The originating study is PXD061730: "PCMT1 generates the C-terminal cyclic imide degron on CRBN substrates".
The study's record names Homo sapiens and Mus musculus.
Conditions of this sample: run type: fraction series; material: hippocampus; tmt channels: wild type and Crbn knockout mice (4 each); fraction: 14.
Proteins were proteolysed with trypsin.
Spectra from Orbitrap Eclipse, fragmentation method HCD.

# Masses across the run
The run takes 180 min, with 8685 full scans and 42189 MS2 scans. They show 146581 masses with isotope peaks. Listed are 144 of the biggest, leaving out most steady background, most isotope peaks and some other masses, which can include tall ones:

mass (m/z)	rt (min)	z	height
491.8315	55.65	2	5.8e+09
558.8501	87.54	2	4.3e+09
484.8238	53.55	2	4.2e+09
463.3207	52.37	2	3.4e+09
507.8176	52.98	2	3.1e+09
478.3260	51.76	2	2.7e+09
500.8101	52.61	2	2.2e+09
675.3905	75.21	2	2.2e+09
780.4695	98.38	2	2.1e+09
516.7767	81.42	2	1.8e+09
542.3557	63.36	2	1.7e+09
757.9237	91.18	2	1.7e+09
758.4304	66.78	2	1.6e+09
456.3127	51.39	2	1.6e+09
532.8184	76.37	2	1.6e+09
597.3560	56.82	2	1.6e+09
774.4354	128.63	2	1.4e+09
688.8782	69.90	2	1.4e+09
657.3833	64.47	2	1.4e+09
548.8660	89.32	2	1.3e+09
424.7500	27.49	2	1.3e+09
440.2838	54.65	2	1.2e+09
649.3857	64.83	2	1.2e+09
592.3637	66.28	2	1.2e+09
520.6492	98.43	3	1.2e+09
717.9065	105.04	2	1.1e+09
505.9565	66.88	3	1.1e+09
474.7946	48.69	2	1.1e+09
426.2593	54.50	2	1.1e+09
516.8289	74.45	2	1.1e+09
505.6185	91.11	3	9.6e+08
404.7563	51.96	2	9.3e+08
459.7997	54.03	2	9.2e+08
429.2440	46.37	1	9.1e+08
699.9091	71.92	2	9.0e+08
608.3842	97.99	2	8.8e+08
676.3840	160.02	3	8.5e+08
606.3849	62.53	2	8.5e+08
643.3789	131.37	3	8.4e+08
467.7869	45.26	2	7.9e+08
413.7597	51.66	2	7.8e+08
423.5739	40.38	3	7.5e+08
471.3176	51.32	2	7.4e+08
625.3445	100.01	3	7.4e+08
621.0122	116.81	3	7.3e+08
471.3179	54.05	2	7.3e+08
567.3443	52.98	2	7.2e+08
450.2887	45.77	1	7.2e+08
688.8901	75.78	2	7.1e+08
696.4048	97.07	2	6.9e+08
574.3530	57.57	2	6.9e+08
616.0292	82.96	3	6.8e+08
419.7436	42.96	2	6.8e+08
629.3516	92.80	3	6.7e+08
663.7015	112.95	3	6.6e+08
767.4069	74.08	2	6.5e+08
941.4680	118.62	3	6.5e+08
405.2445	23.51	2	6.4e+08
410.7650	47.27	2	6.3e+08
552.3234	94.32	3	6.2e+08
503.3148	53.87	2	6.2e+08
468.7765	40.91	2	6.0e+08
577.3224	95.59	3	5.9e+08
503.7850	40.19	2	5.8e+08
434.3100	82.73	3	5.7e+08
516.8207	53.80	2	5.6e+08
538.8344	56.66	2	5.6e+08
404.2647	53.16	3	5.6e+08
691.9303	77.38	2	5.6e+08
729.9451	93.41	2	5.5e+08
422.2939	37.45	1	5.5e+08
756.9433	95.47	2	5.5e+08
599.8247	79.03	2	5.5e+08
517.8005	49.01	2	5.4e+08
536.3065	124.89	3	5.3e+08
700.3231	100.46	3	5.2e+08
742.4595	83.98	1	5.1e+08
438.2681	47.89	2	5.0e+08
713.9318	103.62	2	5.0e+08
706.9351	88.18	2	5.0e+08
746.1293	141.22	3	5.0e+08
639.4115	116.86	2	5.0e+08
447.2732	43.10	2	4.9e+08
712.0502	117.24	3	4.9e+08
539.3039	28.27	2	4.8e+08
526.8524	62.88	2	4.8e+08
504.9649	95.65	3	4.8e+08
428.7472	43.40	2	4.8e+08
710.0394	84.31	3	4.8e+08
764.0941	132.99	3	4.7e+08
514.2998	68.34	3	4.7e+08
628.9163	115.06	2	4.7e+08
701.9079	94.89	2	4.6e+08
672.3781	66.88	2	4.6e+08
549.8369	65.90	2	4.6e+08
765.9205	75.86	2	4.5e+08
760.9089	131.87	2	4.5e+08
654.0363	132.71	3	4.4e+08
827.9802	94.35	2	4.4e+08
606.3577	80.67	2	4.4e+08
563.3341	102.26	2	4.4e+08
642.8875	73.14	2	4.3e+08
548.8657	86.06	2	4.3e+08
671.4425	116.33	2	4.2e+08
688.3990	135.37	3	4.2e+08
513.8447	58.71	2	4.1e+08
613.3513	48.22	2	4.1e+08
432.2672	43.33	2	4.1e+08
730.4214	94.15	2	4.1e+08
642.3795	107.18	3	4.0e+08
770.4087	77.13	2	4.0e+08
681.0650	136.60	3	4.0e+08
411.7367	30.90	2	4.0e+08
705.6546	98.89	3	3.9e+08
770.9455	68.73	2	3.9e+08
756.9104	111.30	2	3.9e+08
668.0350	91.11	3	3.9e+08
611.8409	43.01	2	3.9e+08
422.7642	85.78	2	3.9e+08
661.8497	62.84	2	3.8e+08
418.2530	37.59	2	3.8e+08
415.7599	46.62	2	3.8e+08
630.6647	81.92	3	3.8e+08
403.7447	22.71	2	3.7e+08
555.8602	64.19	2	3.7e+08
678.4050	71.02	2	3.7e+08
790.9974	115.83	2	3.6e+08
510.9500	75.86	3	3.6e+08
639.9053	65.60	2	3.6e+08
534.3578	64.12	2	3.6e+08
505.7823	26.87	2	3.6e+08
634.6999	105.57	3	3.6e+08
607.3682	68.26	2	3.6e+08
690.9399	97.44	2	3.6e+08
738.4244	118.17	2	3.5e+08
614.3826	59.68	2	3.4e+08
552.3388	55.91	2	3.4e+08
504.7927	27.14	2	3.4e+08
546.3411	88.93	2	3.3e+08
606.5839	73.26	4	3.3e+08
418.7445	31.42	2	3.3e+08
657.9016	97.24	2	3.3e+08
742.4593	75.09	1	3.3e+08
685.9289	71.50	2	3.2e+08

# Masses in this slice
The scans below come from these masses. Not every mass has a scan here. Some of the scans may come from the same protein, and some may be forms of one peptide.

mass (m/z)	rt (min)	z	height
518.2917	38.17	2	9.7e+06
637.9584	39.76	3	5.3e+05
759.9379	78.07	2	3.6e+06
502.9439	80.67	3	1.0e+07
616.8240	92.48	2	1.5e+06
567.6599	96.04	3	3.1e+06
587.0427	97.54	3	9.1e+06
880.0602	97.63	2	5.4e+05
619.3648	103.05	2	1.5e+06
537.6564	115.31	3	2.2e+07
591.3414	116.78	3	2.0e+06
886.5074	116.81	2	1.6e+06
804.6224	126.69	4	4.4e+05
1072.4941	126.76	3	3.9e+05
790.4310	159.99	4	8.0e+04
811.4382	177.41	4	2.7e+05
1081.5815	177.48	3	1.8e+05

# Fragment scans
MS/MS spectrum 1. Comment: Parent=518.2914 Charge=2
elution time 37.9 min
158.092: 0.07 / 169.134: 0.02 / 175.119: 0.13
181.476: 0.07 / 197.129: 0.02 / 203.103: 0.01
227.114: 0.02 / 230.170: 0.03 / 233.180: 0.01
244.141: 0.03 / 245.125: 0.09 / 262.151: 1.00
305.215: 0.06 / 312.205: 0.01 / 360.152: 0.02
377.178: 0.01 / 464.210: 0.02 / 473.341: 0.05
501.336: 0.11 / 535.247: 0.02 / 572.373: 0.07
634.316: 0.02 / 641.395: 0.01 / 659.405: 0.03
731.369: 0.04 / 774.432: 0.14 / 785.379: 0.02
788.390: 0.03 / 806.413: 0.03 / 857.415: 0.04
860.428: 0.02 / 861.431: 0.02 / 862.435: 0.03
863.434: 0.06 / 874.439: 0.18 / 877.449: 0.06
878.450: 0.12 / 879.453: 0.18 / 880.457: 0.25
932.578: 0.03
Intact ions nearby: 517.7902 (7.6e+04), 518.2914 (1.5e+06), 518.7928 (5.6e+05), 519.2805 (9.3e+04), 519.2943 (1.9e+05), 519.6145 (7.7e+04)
Top candidate: [TMTpro]-PVASDSR (confidence 99%)
Protein: Ryanodine receptor 2 (Ryr2, E9Q401)
Fragment ions:
158.092  y(1)-NH3
175.119  y(1)
244.141  y(2)-H2O
245.125  y(2)-NH3
262.151  y(2)
305.215  cleaved tag
360.152  y(3)-NH3
377.178  y(3)
464.210  y(4)
473.341  a(2)
501.336  b(2)
535.247  y(5)
572.373  b(3)
634.316  y(6)
641.395  b(4)-H2O
659.405  b(4)
774.432  b(5)

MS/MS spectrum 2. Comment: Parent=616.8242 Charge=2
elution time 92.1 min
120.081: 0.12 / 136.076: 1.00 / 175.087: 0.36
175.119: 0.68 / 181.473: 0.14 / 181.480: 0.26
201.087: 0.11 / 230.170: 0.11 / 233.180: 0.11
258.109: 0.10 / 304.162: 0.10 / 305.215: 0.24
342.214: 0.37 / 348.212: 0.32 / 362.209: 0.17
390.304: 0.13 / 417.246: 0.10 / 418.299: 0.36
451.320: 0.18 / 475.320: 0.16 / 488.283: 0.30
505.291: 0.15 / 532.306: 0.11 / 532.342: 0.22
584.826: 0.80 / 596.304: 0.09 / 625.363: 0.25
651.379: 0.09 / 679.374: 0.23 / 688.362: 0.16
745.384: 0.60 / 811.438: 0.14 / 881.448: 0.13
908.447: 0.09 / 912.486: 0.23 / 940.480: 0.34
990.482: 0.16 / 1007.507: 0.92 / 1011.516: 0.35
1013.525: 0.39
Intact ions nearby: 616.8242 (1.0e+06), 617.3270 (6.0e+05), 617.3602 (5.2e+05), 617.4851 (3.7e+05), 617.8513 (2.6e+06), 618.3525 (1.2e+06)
Top candidate: unknown

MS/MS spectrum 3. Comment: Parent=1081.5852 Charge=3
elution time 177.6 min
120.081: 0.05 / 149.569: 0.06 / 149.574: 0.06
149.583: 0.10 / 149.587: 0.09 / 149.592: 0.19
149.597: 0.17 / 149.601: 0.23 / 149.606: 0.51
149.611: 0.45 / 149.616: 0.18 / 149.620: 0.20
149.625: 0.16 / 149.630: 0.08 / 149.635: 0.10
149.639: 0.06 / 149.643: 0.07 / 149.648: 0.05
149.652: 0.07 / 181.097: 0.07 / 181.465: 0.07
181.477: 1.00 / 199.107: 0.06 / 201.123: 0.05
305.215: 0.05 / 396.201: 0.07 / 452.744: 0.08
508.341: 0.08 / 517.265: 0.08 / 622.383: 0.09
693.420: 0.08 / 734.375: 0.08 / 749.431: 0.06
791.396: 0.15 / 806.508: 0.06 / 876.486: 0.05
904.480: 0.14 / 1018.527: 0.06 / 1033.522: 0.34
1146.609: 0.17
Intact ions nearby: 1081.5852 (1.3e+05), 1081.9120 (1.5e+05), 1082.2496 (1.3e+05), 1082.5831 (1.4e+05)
Top candidate: [TMTpro]-NNSNGLEIGC[Carbamidomethyl]VVDAASGLLTFIANGK[TMTpro] (confidence 90%)
Protein: Ryanodine receptor 2 (Ryr2, E9Q401)
Fragment ions:
120.081  immonium F
305.215  cleaved tag
508.341  y(2)
622.383  y(3)
693.420  y(4)
734.375  b(4)
791.396  b(5)
806.508  y(5)
876.486  a(6)
904.480  b(6)
1033.522  b(7)
1146.609  b(8)

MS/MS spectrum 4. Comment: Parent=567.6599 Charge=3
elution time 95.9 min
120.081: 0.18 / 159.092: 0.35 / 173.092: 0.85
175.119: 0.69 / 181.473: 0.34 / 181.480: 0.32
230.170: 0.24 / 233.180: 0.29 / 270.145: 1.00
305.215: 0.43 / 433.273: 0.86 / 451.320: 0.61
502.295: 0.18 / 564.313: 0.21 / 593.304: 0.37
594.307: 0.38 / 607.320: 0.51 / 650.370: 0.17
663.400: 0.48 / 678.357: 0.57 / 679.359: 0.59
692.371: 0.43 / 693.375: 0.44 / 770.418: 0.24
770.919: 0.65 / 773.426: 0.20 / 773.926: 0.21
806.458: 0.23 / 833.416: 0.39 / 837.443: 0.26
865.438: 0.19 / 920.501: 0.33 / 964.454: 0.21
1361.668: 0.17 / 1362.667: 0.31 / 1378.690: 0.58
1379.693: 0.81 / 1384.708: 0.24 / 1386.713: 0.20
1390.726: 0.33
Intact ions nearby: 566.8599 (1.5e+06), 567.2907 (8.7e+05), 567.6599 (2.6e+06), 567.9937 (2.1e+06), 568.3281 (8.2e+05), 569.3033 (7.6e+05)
Top candidate: [TMTpro]-K[TMTpro]MPEFGVER (confidence 85%)
Protein: Evolutionarily conserved signaling intermediate in Toll pathway, mitochondrial (Ecsit, Q9QZH6)
Fragment ions:
120.081  immonium F
175.119  y(1)
305.215  cleaved tag
607.320  y(5)
833.416  y(7)
964.454  y(8)

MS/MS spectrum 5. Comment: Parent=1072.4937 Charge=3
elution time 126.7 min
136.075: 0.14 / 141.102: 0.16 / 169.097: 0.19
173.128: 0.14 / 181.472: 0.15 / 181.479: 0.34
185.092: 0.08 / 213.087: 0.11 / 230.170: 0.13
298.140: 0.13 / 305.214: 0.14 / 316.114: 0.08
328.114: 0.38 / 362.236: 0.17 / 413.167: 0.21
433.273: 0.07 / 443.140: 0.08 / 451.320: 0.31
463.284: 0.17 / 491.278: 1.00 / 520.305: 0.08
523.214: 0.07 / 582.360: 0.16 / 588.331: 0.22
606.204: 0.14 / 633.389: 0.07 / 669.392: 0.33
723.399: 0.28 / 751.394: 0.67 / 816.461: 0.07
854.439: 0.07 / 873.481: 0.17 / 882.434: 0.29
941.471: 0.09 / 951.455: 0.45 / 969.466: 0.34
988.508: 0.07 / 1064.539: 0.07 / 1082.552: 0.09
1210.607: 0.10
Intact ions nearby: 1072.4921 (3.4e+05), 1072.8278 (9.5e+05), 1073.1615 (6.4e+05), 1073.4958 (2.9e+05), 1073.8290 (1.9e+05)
Top candidate: [TMTpro]-GEPYMSIQPAEDPDDYDDGFSMK[TMTpro] (confidence 99%)
Protein: SWI/SNF-related matrix-associated actin-dependent regulator of chromatin subfamily E member 1 (Smarce1, O54941)
Fragment ions:
136.075  immonium Y
141.102  PA-CO internal
169.097  PA internal
185.092  DP-CO internal
213.087  DP internal
298.140  PAE internal
305.214  cleaved tag
316.114  AED internal
328.114  DPD internal
362.236  b(1)
413.167  PAED internal
443.140  DPDD internal
451.320  y(1)
463.284  a(2)
491.278  b(2)
582.360  y(2)
588.331  b(3)
606.204  PDDYD internal
669.392  y(3)
723.399  a(4)
751.394  b(4)
816.461  y(4)
854.439  a(5)
873.481  y(5)
882.434  b(5)
941.471  a(6)
951.455  b(6)-H2O
969.466  b(6)
988.508  y(6)
1064.539  b(7)-H2O
1082.552  b(7)
1210.607  b(8)

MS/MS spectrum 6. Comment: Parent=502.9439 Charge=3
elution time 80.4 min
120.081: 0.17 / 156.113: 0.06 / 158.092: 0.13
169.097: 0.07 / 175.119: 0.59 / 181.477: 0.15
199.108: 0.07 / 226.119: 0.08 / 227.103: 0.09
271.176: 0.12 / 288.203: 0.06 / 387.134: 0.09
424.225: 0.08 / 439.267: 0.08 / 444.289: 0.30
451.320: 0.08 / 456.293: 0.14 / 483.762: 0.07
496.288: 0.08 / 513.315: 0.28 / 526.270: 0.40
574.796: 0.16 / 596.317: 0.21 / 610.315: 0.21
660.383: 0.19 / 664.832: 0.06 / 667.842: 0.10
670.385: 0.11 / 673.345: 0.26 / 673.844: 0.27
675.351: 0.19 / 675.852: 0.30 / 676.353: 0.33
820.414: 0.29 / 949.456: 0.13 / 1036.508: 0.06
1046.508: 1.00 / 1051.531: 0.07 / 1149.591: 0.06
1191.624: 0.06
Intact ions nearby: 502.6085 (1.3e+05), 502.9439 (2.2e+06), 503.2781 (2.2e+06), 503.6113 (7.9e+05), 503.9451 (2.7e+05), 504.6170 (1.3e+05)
Top candidate: [TMTpro]-RPEC[Carbamidomethyl]FGPALR (confidence 99%)
Protein: Ryanodine receptor 2 (Ryr2, E9Q401) (or a close relative)
Fragment ions:
120.081  immonium F
158.092  y(1)-NH3
169.097  PA internal
175.119  y(1)
199.108  PE-CO internal
226.119  GPA internal
227.103  PE internal
271.176  y(2)-NH3
288.203  y(2)
387.134  PEC[Carbamidomethyl] internal
424.225  b(4)²⁺
439.267  y(4)-NH3
456.293  y(4)
496.288  y(5)-NH3
513.315  y(5)
526.270  b(6)²⁺
574.796  b(7)²⁺
610.315  b(8)²⁺
660.383  y(6)
670.385  b(3)-NH3
820.414  y(7)
949.456  y(8)
1046.508  y(9)
1051.531  b(6)

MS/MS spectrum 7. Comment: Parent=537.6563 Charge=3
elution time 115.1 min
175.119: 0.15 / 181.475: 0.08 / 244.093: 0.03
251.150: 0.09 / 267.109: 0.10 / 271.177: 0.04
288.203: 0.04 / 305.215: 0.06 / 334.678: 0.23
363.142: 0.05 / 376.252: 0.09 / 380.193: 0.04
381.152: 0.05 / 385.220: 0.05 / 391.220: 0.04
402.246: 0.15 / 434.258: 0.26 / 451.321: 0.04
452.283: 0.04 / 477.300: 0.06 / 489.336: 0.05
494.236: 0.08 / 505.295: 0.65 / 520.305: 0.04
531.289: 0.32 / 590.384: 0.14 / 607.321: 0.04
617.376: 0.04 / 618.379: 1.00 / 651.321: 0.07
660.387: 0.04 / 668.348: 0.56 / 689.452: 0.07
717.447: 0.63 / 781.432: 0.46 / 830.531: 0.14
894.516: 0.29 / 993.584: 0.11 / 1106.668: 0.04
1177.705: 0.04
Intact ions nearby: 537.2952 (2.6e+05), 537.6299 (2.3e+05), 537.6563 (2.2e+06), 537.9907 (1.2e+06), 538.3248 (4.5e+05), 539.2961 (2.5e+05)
Top candidate: [TMTpro]-EALVILHENIR (confidence 99%)
Protein: Medium-chain acyl-CoA ligase ACSF2, mitochondrial (Acsf2, Q8VCW8)
Fragment ions:
175.119  y(1)
244.093  EN internal
251.150  LH internal
267.109  HE internal
271.177  y(2)-NH3
288.203  y(2)
305.215  cleaved tag
334.678  y(5)²⁺
363.142  HEN-H2O internal
380.193  LHE internal
381.152  HEN internal
385.220  y(3)-NH3
391.220  y(6)²⁺
402.246  y(3)
434.258  b(1)
477.300  a(2)
494.236  LHEN internal
505.295  b(2)
531.289  y(4)
590.384  a(3)
618.379  b(3)
651.321  y(5)-NH3
668.348  y(5)
689.452  a(4)
717.447  b(4)
781.432  y(6)
830.531  b(5)
894.516  y(7)
993.584  y(8)
1106.668  y(9)
1177.705  y(10)

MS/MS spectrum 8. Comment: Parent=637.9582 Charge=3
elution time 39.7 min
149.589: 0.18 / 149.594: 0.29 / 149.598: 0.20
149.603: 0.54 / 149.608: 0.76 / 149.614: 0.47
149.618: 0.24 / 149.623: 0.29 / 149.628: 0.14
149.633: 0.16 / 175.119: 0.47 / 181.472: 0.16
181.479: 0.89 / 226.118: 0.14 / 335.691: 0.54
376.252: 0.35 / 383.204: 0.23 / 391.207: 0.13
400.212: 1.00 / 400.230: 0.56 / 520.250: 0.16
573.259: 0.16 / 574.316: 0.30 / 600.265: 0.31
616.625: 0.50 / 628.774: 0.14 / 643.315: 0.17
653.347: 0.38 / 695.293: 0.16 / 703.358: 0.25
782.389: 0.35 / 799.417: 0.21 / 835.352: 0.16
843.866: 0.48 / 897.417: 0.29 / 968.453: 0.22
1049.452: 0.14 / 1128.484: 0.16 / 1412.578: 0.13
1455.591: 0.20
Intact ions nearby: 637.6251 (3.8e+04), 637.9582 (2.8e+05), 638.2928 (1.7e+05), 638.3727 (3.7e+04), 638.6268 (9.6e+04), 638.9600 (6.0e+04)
Top candidate: [TMTpro]-AM[Oxidation]DEC[Carbamidomethyl]ADEGGRPQR (confidence 99%)
Protein: Laminin subunit gamma-1 (Lamc1, P02468)
Fragment ions:
175.119  y(1)
226.118  PQ internal
335.691  y(6)²⁺
376.252  b(1)
383.204  y(3)-NH3
391.207  y(7)-H2O²⁺
400.212  y(7)²⁺
400.230  y(3)
573.259  y(10)²⁺
574.316  b(3)-CH4SO
616.625  precursor-CH4SO³⁺
628.774  y(11)-H2O²⁺
653.347  y(6)-NH3
695.293  y(12)²⁺
703.358  b(4)-CH4SO
782.389  y(7)-NH3
799.417  y(7)
897.417  y(8)-NH3
968.453  y(9)-NH3
1049.452  b(7)-CH4SO
1128.484  y(10)-NH3

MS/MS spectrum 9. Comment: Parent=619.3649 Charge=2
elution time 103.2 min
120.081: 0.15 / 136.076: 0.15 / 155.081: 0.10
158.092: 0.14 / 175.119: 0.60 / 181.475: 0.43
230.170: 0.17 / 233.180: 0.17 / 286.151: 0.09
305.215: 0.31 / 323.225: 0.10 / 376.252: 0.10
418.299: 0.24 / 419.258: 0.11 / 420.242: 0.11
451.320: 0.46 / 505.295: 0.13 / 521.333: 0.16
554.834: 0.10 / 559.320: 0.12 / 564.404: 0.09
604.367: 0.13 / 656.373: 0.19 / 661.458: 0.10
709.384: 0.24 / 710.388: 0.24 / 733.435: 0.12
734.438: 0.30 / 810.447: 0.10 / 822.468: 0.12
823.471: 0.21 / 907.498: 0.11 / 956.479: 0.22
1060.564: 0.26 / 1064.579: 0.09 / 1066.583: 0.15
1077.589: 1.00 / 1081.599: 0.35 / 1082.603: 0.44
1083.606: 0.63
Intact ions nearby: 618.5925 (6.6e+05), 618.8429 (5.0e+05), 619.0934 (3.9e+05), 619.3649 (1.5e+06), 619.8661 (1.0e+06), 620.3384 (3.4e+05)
Top candidate: [TMTpro]-AEFGLLQR (confidence 99%)
Protein: Intraflagellar transport protein 81 homolog (Ift81, O35594)
Fragment ions:
120.081  immonium F
158.092  y(1)-NH3
175.119  y(1)
286.151  y(2)-NH3
305.215  cleaved tag
376.252  b(1)
505.295  b(2)
709.384  b(4)
733.435  y(6)
822.468  b(5)

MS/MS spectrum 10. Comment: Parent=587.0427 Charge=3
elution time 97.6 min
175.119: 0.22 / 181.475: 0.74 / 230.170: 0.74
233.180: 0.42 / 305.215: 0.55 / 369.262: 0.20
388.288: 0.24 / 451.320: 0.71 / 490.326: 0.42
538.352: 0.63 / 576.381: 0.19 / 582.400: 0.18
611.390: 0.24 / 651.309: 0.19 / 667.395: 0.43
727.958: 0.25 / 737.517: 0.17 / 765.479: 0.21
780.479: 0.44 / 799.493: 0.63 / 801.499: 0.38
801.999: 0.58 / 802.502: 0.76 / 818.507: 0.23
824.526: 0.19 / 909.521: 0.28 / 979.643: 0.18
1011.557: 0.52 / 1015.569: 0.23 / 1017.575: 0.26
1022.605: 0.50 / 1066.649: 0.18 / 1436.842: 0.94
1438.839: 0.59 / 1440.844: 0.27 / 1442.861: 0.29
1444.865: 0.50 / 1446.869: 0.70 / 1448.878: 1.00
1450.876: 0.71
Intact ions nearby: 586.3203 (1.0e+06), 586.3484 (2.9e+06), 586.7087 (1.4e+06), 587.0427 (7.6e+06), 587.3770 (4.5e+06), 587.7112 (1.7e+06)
Top candidate: [TMTpro]-K[TMTpro]LELESK[TMTpro] (confidence 99%)
Protein: Ryanodine receptor 2 (Ryr2, E9Q401) (or a close relative)
Fragment ions:
305.215  cleaved tag
369.262  b(1)²⁺
451.320  y(1)
490.326  b(3)²⁺
538.352  y(2)
611.390  b(5)²⁺
667.395  y(3)
737.517  b(1)
780.479  y(4)
909.521  y(5)
979.643  b(3)
1022.605  y(6)

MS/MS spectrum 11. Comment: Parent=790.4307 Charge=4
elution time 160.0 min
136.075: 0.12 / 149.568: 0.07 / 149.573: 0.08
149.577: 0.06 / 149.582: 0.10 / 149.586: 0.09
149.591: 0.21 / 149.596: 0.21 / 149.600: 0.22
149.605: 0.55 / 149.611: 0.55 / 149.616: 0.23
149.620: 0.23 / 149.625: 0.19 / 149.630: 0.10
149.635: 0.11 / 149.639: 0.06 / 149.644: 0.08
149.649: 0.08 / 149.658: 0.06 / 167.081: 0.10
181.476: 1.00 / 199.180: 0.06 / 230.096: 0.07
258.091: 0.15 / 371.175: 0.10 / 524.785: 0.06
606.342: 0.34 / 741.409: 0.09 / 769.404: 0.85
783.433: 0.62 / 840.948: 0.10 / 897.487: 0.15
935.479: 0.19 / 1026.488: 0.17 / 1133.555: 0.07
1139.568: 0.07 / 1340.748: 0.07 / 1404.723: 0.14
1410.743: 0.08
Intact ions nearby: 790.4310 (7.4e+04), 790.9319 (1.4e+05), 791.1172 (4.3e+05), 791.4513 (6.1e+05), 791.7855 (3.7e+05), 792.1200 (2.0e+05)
Top candidate: [TMTpro]-ATEYPC[Carbamidomethyl]LLILDPQNEFETLRK[TMTpro] (confidence 90%)
Protein: TBC1 domain family member 13 (Tbc1d13, Q8R3D1)
Fragment ions:
136.075  immonium Y
371.175  PC[Carbamidomethyl]L internal
606.342  b(3)
741.409  a(4)
769.404  b(4)
783.433  y(10)²⁺
840.948  y(11)²⁺
897.487  y(12)²⁺
1026.488  b(6)
1139.568  b(7)
1340.748  y(8)

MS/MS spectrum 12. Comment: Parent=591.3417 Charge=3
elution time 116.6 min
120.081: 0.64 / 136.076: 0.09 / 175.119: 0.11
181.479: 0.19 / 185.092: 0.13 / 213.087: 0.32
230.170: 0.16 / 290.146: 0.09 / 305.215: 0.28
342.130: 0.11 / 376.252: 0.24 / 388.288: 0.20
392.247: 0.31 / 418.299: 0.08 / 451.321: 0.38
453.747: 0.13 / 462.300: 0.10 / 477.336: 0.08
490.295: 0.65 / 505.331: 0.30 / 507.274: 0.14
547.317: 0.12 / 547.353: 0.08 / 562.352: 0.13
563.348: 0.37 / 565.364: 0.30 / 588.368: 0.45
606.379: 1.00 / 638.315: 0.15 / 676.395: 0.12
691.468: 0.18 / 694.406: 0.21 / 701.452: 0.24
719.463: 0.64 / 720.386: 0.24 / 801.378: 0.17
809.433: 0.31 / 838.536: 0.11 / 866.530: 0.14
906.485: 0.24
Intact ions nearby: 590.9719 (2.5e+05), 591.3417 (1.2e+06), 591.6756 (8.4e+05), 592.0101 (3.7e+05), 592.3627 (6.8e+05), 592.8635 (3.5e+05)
Top candidate: [TMTpro]-SITLFPDENK[TMTpro] (confidence 99%)
Protein: Ryanodine receptor 2 (Ryr2, E9Q401)
Fragment ions:
120.081  immonium F
185.092  PD-CO internal
213.087  PD internal
305.215  cleaved tag
342.130  PDE internal
392.247  b(1)
451.321  y(1)
453.747  y(5)²⁺
477.336  a(2)
505.331  b(2)
547.353  y(2)-H2O
565.364  y(2)
588.368  b(3)-H2O
606.379  b(3)
676.395  y(3)-H2O
691.468  a(4)
694.406  y(3)
701.452  b(4)-H2O
719.463  b(4)
809.433  y(4)
838.536  a(5)
866.530  b(5)
906.485  y(5)

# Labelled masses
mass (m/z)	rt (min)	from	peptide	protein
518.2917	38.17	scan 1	[TMTpro]-PVASDSR	Ryr2
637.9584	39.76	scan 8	[TMTpro]-AM[Oxidation]DEC[Carbamidomethyl]ADEGGRPQR	Lamc1
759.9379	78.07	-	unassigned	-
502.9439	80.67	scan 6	[TMTpro]-RPEC[Carbamidomethyl]FGPALR	Ryr2 (or a close relative)
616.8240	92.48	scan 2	unassigned	-
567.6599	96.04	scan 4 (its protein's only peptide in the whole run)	[TMTpro]-K[TMTpro]MPEFGVER	Ecsit (rests on one peptide)
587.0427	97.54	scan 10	[TMTpro]-K[TMTpro]LELESK[TMTpro]	Ryr2 (or a close relative)
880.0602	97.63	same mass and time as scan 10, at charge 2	[TMTpro]-K[TMTpro]LELESK[TMTpro]	Ryr2 (or a close relative)
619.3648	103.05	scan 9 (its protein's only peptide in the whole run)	[TMTpro]-AEFGLLQR	Ift81 (rests on one peptide)
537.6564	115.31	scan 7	[TMTpro]-EALVILHENIR	Acsf2
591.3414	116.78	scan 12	[TMTpro]-SITLFPDENK[TMTpro]	Ryr2
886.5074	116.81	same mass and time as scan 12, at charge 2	[TMTpro]-SITLFPDENK[TMTpro]	Ryr2
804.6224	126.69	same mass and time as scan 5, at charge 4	[TMTpro]-GEPYMSIQPAEDPDDYDDGFSMK[TMTpro]	Smarce1
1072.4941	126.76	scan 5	[TMTpro]-GEPYMSIQPAEDPDDYDDGFSMK[TMTpro]	Smarce1
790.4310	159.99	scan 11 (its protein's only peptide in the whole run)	[TMTpro]-ATEYPC[Carbamidomethyl]LLILDPQNEFETLRK[TMTpro]	Tbc1d13 (rests on one peptide)
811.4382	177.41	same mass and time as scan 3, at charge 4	[TMTpro]-NNSNGLEIGC[Carbamidomethyl]VVDAASGLLTFIANGK[TMTpro]	Ryr2
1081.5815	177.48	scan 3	[TMTpro]-NNSNGLEIGC[Carbamidomethyl]VVDAASGLLTFIANGK[TMTpro]	Ryr2

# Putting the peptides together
- Scans 1, 3, 6, 10 and 12: 5 peptides of Ryanodine receptor 2 (Ryr2, E9Q401). These scans cover residues 1501-1526, 1736-1745, 2046-2052, 2326-2335 and 2856-2862 of its 4966 residues. 2 of the peptides could also come from a close relative.